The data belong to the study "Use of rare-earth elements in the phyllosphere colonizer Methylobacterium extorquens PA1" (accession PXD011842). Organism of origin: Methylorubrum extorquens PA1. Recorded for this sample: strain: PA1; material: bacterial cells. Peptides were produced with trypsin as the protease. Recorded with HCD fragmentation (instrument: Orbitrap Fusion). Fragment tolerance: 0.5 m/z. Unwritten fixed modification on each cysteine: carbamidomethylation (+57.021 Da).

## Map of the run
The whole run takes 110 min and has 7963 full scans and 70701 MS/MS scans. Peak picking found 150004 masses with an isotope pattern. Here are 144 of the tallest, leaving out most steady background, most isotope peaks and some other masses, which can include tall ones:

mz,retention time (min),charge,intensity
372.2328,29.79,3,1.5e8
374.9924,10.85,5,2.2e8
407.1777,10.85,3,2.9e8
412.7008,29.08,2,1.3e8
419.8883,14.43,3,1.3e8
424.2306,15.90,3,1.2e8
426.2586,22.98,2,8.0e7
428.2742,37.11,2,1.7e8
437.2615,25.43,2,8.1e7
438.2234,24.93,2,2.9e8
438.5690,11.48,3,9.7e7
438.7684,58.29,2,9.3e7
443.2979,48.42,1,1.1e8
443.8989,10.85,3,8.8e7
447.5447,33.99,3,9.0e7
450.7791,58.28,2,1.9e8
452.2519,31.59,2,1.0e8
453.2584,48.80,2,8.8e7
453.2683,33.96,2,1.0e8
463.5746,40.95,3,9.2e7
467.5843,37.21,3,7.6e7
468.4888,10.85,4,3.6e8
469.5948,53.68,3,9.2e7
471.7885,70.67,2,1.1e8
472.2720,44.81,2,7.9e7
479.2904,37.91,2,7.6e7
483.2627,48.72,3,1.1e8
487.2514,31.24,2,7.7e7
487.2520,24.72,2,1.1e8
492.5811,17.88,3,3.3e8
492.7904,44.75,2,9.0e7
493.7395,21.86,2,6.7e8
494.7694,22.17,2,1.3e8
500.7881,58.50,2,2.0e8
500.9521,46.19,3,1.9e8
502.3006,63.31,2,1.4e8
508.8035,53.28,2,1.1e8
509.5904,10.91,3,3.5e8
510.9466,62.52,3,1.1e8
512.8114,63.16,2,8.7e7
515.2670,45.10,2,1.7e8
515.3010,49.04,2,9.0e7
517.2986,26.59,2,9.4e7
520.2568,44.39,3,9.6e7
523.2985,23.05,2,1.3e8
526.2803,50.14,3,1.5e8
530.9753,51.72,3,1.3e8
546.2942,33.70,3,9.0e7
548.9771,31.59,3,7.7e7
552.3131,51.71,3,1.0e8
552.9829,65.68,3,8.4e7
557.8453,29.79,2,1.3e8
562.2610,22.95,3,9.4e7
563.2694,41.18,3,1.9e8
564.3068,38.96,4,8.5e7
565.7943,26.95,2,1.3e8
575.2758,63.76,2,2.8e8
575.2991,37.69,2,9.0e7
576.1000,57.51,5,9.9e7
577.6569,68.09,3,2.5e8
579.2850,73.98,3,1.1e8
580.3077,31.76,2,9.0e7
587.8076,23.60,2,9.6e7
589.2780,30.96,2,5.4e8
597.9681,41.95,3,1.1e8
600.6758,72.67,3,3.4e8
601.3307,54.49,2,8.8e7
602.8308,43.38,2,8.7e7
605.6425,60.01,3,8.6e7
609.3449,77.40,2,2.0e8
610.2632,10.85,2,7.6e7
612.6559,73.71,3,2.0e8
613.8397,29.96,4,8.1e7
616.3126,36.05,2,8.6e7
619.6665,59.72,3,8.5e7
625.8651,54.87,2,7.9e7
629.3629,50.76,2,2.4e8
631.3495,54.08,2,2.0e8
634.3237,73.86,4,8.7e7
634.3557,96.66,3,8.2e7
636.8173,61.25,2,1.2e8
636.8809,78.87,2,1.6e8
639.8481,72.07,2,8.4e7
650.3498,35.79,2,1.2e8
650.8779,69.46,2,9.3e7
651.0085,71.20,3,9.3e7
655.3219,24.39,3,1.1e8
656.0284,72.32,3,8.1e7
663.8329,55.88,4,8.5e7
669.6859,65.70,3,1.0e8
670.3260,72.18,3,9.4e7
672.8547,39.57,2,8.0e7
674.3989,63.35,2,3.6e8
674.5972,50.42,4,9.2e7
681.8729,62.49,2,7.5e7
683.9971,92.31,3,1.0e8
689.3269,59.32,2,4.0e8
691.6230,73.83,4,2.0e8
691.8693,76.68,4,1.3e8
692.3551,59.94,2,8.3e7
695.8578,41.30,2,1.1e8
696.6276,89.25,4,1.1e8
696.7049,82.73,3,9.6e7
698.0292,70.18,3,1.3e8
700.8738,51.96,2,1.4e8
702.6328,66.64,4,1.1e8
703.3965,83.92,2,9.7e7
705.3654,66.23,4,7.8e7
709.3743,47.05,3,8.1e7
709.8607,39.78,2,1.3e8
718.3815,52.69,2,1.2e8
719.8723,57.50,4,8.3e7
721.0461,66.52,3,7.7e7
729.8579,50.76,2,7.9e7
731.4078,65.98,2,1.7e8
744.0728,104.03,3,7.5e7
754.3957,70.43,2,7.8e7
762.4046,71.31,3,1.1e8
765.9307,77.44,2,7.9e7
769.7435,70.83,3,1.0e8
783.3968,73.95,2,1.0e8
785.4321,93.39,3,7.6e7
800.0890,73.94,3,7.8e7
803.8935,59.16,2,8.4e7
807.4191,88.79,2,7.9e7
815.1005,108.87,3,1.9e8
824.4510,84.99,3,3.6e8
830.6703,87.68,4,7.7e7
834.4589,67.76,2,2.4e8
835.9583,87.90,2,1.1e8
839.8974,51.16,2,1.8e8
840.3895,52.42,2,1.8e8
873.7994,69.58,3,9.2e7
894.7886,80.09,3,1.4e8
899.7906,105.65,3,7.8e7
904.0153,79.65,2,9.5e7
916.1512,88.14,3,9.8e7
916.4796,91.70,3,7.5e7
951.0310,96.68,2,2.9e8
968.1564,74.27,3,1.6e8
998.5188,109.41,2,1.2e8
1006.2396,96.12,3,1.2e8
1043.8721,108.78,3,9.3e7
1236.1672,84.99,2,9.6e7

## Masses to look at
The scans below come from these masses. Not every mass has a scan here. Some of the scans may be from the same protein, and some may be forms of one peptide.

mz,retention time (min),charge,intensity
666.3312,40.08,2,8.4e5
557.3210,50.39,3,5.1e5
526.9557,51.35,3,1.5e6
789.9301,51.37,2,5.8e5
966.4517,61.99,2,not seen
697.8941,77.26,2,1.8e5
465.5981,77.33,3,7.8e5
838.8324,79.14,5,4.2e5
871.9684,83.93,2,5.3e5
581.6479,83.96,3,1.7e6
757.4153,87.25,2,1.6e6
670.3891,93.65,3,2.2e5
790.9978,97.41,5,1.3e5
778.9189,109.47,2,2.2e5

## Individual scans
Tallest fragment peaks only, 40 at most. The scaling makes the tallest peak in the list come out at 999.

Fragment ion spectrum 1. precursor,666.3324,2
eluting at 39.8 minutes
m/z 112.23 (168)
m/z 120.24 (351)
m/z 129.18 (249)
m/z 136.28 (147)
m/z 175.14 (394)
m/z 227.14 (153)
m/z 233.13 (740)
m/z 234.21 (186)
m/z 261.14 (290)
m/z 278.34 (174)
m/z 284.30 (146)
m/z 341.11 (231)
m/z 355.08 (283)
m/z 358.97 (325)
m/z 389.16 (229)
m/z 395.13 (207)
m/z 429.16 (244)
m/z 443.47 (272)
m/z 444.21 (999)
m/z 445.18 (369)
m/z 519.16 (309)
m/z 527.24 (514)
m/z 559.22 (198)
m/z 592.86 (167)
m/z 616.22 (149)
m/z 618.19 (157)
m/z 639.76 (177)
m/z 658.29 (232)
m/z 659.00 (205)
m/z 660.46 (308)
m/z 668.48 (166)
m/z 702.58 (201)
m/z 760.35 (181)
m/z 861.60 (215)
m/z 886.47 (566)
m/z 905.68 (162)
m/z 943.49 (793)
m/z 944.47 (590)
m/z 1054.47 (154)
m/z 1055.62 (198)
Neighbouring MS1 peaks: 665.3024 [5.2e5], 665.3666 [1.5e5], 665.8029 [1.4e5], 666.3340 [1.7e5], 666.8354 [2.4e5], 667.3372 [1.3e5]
Peptide call: FLQGPETDPATR (prob. 0.99)
Source protein: histidine kinase (KEC54_17380, A0AAX3WBG0, Methylorubrum extorquens)
Assigned peaks:
- y4, 444.21
- y9, 943.49
- a2, 233.13
- y9 13C, 944.47
- y8, 886.47
- y1, 175.14
- y4 13C, 445.18
- y6, 660.46
- b2, 261.14
- b4-NH3, 429.16
- prec-NH3 2+, 658.29
- b3, 389.16
- y7 2+, 395.13
- y5, 559.22
- y11 2+, 592.86
- y10-NH3, 1054.47

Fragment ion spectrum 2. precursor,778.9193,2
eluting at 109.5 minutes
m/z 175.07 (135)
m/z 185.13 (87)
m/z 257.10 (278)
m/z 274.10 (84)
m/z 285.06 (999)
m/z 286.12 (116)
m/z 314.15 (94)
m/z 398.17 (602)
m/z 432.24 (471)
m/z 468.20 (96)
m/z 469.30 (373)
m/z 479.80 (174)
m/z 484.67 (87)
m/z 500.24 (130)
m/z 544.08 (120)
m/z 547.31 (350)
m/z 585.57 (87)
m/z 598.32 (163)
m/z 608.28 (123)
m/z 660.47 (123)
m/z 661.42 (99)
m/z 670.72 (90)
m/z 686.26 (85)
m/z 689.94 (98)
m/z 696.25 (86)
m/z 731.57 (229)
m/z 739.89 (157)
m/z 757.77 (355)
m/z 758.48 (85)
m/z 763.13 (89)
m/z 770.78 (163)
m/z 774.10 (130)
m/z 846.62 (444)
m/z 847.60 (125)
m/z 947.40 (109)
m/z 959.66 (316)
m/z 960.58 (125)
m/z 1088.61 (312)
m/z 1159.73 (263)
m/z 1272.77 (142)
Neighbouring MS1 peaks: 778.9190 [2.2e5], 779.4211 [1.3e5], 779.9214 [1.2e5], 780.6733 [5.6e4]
Peptide call: [Carbamyl]-AGILAELDAIDGTVR (prob. 0.90)
Source protein: D-3-phosphoglycerate dehydrogenase (BK022_16660, A0A1S1P408, Methylorubrum extorquens)
Assigned peaks:
- b3, 285.06
- b4, 398.17
- y4, 432.24
- y8, 846.62
- b5, 469.30
- y5, 547.31
- y9, 959.66
- y10, 1088.61
- a3 or y2-NH3, 257.10
- y11, 1159.73
- y7, 731.57
- prec-NH3 2+, 770.78
- b6, 598.32
- y12, 1272.77
- y1, 175.07
- y8 13C, 847.60
- y9 13C, 960.58
- y6, 660.47
- y2, 274.10

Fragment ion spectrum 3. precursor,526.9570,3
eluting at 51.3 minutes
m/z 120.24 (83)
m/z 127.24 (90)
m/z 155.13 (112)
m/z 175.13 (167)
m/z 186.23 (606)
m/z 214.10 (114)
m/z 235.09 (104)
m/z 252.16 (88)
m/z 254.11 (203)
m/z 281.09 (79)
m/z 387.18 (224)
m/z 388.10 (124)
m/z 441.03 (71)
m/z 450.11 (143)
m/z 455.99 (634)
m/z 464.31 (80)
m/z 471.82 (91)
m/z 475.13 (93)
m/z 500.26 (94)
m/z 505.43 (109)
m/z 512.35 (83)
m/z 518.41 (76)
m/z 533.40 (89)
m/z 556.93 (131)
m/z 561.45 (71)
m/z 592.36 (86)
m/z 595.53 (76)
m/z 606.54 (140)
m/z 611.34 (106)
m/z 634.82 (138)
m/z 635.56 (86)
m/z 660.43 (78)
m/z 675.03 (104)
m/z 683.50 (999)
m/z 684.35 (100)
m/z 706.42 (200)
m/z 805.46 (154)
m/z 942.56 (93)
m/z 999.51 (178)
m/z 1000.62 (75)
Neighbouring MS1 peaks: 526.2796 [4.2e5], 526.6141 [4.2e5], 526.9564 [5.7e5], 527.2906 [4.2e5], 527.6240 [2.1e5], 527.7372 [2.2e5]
Peptide call: NVPGVLGHVNQAFAR (prob. 0.99)
Source protein: D-3-phosphoglycerate dehydrogenase (BK022_16660, A0A1S1P408, Methylorubrum extorquens)
Assigned peaks:
- y13 2+, 683.50
- y13 3+, 455.99
- a2, 186.23
- y6, 706.42
- y9, 999.51
- y1, 175.13
- y7, 805.46
- y11 2+, 606.54
- y12 2+, 634.82
- y10 2+, 556.93
- b2, 214.10
- y9 2+, 500.26
- y8, 942.56
- y8 2+, 471.82
- y5, 592.36
- imm F, 120.24
- y4, 464.31
- y9 13C, 1000.62

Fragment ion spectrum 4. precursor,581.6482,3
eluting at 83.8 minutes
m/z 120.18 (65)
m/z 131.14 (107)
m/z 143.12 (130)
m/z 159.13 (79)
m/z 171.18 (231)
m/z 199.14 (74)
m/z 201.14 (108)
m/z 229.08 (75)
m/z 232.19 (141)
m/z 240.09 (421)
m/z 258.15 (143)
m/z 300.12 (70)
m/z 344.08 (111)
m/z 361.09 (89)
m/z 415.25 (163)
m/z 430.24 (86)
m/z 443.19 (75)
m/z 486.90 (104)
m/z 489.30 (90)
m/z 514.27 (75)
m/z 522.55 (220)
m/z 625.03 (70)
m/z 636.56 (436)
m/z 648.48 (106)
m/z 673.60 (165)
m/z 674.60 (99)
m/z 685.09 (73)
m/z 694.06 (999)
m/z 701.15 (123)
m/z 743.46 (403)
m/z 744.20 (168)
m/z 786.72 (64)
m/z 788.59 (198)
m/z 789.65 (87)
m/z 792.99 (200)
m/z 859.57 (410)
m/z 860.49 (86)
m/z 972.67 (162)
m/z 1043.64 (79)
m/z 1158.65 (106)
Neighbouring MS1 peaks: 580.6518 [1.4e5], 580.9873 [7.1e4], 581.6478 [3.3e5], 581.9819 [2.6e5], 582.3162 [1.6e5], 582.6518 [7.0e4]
Peptide call: GTVVDLDALADALKEGR (prob. 0.99)
Source protein: D-3-phosphoglycerate dehydrogenase (BK022_16660, A0A1S1P408, Methylorubrum extorquens)
Assigned peaks:
- y13 2+, 694.06
- y12 2+, 636.56
- b3-H2O, 240.09
- y8, 859.57
- y14 2+, 743.46
- y10 2+, 522.55
- y15 2+, 792.99
- y7, 788.59
- y6, 673.60
- y9, 972.67
- b3, 258.15
- y2, 232.19
- y3-NH3, 344.08
- a2, 131.14
- y11, 1158.65
- y9 2+, 486.90
- y4, 489.30
- y3, 361.09
- y7 13C, 789.65
- y8 2+, 430.24
- y8 13C, 860.49
- y10, 1043.64
- b2, 159.13
- b9 2+, 443.19
- y13-H2O 2+, 685.09

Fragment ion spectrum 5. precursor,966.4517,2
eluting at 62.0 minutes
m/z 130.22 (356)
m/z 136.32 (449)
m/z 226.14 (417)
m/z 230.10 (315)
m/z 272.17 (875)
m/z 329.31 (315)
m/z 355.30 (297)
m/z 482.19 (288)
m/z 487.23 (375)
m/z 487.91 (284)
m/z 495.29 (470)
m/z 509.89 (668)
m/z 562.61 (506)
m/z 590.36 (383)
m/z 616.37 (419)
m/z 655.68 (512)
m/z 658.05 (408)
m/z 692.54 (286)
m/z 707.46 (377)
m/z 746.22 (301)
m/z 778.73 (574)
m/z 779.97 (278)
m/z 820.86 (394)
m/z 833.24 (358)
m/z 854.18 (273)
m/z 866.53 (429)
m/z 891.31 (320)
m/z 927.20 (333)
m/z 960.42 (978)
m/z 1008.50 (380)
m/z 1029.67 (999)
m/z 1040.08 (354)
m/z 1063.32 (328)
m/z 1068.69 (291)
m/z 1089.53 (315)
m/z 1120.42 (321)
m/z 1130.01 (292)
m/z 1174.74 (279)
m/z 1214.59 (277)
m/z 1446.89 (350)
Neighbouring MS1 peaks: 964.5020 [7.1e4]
Peptide call: SANDVACAIGENIAGSEPR with an M+1 precursor (prob. 0.60)
Source protein: D-alanyl-D-alanine carboxypeptidase (KEC54_27360, A0AAX3WEG7, Methylorubrum extorquens), if the peptide is right
Assigned peaks:
- y10, 1029.67
- y2, 272.17
- y6, 616.37
- b5, 487.23

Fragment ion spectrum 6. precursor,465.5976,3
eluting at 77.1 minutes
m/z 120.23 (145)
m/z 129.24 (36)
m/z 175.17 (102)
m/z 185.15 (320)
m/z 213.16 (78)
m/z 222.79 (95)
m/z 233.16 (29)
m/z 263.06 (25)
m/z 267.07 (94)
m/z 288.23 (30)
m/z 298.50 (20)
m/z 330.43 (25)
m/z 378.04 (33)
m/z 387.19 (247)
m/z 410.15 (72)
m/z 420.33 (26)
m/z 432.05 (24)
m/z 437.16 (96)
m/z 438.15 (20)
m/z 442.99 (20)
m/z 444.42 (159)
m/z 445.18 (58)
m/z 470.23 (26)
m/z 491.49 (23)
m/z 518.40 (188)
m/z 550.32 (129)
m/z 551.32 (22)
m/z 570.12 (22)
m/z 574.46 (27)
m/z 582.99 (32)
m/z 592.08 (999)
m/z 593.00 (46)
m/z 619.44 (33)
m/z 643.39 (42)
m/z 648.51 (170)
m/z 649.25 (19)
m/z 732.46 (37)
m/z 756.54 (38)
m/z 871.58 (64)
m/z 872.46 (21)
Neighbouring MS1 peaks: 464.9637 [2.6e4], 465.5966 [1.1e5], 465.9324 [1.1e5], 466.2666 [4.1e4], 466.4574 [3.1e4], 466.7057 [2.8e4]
Peptide call: VIFFDLTDRLR (prob. 0.99)
Source protein: D-3-phosphoglycerate dehydrogenase (BK022_16660, A0A1S1P408, Methylorubrum extorquens)
Assigned peaks:
- y9 2+, 592.08
- a2, 185.15
- y6 2+, 387.19
- y8 2+, 518.40
- y10 2+, 648.51
- y3, 444.42
- imm F, 120.23
- y1, 175.17
- y3 2+, 222.79
- b2, 213.16
- y5-NH3, 643.39
- y2, 288.23

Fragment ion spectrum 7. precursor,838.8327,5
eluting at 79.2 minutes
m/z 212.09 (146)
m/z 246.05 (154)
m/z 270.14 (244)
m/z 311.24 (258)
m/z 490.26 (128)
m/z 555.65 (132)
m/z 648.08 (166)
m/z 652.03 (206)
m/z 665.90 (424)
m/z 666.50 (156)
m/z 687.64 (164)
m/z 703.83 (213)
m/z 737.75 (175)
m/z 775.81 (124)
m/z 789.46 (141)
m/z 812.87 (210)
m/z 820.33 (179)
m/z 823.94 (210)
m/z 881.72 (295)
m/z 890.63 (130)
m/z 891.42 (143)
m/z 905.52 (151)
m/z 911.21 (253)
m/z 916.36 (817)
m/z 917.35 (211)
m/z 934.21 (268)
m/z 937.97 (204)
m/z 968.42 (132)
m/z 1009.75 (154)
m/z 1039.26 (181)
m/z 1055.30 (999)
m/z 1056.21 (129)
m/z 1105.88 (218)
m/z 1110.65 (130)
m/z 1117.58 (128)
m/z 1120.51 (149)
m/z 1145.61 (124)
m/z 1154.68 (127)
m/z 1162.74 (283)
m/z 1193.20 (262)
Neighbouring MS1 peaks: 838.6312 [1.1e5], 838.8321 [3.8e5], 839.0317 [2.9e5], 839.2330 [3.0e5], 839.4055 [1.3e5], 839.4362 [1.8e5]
Peptide call: SNDERFVSPLQGIPNVILTPHIGGSTEEAQDRIGSEVAR with an M+1 precursor (prob. 0.90)
Source protein: D-3-phosphoglycerate dehydrogenase (BK022_16660, A0A1S1P408, Methylorubrum extorquens)
Assigned peaks:
- y20 2+, 1055.30
- y26 3+, 916.36
- b12 2+ or y12 2+, 665.90
- y17 2+, 881.72
- b17 2+, 934.21
- y21 2+, 1105.88
- y20 3+, 703.83
- y23 3+, 812.87
- y18 2+, 937.97
- y21 3+, 737.75
- y2, 246.05
- a10, 1117.58
- b10, 1145.61

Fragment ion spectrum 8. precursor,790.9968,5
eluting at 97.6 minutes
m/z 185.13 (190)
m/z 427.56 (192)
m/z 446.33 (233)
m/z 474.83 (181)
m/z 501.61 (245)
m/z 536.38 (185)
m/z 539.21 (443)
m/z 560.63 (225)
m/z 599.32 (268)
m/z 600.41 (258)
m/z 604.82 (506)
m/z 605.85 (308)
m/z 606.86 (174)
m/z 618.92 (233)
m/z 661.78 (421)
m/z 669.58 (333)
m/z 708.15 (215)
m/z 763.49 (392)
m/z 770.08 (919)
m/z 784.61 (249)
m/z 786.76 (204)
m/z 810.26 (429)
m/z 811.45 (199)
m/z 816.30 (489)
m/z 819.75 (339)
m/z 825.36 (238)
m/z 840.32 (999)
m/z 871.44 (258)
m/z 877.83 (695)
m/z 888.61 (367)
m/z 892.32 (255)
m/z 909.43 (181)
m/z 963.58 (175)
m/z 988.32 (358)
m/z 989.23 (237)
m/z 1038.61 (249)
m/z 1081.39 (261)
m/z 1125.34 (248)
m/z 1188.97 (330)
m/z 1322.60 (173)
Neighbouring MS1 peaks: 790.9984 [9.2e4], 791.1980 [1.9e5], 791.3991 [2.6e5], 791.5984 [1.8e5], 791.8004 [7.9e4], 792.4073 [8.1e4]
Peptide call: HGNTEPADSLDALLAASDVVSLHVPETPLTHGLMSAER (prob. 0.90)
Source protein: D-3-phosphoglycerate dehydrogenase (BK022_16660, A0A1S1P408, Methylorubrum extorquens)
Assigned peaks:
- y14 2+, 770.08
- y25 3+, 877.83
- b12 2+, 604.82
- y23 3+, 816.30
- b5, 539.21
- b13 2+, 661.78
- y7, 763.49
- y15 2+, 819.75
- b9-NH3, 892.32
- y9 2+, 501.61
- b9, 909.43

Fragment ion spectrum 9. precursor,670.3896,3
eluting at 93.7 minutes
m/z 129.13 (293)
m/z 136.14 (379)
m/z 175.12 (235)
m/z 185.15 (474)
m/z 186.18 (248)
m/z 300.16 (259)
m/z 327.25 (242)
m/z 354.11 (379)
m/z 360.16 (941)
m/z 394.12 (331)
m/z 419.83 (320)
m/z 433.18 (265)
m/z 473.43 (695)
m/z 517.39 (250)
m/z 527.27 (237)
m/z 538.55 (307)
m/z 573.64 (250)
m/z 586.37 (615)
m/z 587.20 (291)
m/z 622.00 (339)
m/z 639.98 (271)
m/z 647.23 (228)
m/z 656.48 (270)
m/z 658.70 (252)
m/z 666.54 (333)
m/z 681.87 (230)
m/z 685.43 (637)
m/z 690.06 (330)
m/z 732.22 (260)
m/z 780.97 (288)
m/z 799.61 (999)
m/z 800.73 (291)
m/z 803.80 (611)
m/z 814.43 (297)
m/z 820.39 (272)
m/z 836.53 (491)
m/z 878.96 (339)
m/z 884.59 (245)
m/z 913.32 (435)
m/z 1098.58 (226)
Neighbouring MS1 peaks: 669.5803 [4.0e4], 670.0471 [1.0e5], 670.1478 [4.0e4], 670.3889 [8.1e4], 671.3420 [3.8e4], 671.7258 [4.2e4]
Peptide call: IDRTQAEVALLNVLINAR (prob. 0.90)
Source protein: histidine kinase (KEC54_17380, A0AAX3WBG0, Methylorubrum extorquens)
Assigned peaks:
- y7, 799.61
- y3, 360.16
- y4, 473.43
- y6 or b6, 685.43
- y5, 586.37
- b8, 913.32
- b7, 814.43
- y7 13C, 800.73
- y5 13C, 587.20
- y1, 175.12

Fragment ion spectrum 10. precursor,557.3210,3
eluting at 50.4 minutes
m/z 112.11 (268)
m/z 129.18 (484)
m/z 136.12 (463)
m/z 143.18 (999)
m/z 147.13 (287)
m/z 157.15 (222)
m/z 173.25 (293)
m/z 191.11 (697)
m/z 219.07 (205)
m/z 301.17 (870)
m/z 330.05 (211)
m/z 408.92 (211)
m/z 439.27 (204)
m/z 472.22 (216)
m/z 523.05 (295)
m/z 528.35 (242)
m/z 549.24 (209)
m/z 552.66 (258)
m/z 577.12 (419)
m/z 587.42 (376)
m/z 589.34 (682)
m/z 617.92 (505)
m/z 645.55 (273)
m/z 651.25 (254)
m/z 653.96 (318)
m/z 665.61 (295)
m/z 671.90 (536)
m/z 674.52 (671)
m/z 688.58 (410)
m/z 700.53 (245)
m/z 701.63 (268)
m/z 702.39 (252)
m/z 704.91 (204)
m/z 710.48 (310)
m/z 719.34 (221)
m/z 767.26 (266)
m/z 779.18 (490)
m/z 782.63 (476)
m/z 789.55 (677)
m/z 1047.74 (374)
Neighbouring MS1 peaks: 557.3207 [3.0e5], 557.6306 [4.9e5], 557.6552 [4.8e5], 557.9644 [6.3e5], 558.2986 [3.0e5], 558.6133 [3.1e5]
Peptide call: LGLRPGSTVTVEEAIK (prob. 0.90)
Source protein: D-alanyl-D-alanine carboxypeptidase (KEC54_27360, A0AAX3WEG7, Methylorubrum extorquens)
Assigned peaks:
- a2, 143.18
- y5, 589.34
- y7, 789.55
- y15 2+, 779.18
- y1-H2O, 129.18
- b8, 782.63
- y6, 688.58
- y1, 147.13

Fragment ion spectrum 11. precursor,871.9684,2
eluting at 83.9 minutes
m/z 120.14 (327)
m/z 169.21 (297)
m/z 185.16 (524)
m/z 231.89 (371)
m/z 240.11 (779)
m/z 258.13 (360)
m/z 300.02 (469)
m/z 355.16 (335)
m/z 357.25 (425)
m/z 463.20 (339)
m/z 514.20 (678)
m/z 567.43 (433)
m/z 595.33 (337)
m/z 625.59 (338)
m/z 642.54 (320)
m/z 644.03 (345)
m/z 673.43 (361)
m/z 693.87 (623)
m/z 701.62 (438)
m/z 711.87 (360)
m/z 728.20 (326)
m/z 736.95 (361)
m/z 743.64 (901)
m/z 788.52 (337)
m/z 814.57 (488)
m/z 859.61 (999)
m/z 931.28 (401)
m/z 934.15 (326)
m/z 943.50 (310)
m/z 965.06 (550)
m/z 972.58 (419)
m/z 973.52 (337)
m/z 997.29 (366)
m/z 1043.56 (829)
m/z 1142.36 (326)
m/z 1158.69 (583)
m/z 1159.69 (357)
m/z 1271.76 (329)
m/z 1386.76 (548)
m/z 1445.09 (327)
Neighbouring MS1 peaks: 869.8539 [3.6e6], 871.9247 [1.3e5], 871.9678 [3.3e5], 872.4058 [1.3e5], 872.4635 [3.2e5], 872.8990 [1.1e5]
The same neutral mass as scan 4, in a different charge state and at about the same time. Recurring here: that scan's y6, y7, y8, y9, y10, y11, y13 2+ and y14 2+.
Peptide call: GTVVDLDALADALKEGR (prob. 0.99)
Source protein: D-3-phosphoglycerate dehydrogenase (BK022_16660, A0A1S1P408, Methylorubrum extorquens)
Assigned peaks:
- y8, 859.61
- y14 2+, 743.64
- y10, 1043.56
- b3-H2O, 240.11
- y13 2+, 693.87
- y11, 1158.69
- y13, 1386.76
- b6-H2O, 567.43
- b4, 357.25
- y9, 972.58
- y6, 673.43
- b3, 258.13
- y11 13C, 1159.69
- y7, 788.52
- y12, 1271.76

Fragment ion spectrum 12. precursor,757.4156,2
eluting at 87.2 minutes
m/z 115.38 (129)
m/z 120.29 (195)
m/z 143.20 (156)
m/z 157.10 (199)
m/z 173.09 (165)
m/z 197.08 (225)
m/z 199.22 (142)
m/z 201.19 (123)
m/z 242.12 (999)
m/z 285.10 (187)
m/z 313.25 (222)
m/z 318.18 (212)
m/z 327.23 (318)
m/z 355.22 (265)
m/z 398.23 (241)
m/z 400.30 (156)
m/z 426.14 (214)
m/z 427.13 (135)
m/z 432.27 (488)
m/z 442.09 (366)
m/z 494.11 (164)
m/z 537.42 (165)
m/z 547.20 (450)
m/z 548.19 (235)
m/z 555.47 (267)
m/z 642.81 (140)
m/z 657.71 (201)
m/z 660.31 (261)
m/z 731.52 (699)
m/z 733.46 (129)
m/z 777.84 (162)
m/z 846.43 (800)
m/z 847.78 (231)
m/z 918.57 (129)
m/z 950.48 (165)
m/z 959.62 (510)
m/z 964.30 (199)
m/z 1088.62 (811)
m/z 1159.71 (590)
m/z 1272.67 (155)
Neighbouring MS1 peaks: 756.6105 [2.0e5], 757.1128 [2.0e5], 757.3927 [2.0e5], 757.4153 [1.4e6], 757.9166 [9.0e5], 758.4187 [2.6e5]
Against scan 2, this peptide measures about 43.01 Da lighter. The peaks in common include scan 2's y5, y6, y7, y8, y9, y10, y11 and y12. Moved by the same mass: scan 2's b3 to 242.12, b4 to 355.22, b5 to 426.14, b6 to 555.47.
Peptide call: AGILAELDAIDGTVR (prob. 0.99)
Source protein: D-3-phosphoglycerate dehydrogenase (BK022_16660, A0A1S1P408, Methylorubrum extorquens)
Assigned peaks:
- b3, 242.12
- y10, 1088.62
- y8, 846.43
- y7, 731.52
- y11, 1159.71
- y9, 959.62
- y4, 432.27
- y5, 547.20
- a4, 327.23
- b6, 555.47
- b4, 355.22
- y6, 660.31
- a5, 398.23
- b5, 426.14
- y1-H2O, 157.10
- b6-H2O, 537.42
- y12, 1272.67

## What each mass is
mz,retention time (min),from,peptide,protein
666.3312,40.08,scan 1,FLQGPETDPATR,histidine kinase (A0AAX3WBG0)
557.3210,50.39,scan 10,LGLRPGSTVTVEEAIK,D-alanyl-D-alanine carboxypeptidase (A0AAX3WEG7)
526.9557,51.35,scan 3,NVPGVLGHVNQAFAR,D-3-phosphoglycerate dehydrogenase (A0A1S1P408)
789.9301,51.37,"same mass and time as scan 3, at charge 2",NVPGVLGHVNQAFAR,D-3-phosphoglycerate dehydrogenase (A0A1S1P408)
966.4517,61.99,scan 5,SANDVACAIGENIAGSEPR with an M+1 precursor (uncertain),"D-alanyl-D-alanine carboxypeptidase (A0AAX3WEG7), if the peptide is right"
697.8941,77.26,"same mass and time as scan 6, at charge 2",VIFFDLTDRLR,D-3-phosphoglycerate dehydrogenase (A0A1S1P408)
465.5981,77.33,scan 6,VIFFDLTDRLR,D-3-phosphoglycerate dehydrogenase (A0A1S1P408)
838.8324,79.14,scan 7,SNDERFVSPLQGIPNVILTPHIGGSTEEAQDRIGSEVAR with an M+1 precursor,D-3-phosphoglycerate dehydrogenase (A0A1S1P408)
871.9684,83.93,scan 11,GTVVDLDALADALKEGR,D-3-phosphoglycerate dehydrogenase (A0A1S1P408)
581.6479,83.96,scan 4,GTVVDLDALADALKEGR,D-3-phosphoglycerate dehydrogenase (A0A1S1P408)
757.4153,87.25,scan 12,AGILAELDAIDGTVR,D-3-phosphoglycerate dehydrogenase (A0A1S1P408)
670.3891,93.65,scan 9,IDRTQAEVALLNVLINAR,histidine kinase (A0AAX3WBG0)
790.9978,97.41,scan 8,HGNTEPADSLDALLAASDVVSLHVPETPLTHGLMSAER,D-3-phosphoglycerate dehydrogenase (A0A1S1P408)
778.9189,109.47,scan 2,[Carbamyl]-AGILAELDAIDGTVR,D-3-phosphoglycerate dehydrogenase (A0A1S1P408)

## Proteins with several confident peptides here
- Scans 1 and 9: 2 peptides of histidine kinase (KEC54_17380, A0AAX3WBG0, Methylorubrum extorquens). These scans cover residues 80-91 and 273-290 of its 533 residues.
- Scans 2, 3, 4, 6, 7, 8, 11 and 12: 6 peptides of D-3-phosphoglycerate dehydrogenase (BK022_16660, A0A1S1P408, Methylorubrum extorquens). These scans cover residues 178-226, 242-258, 273-311, 348-362 and 393-407 of its 416 residues.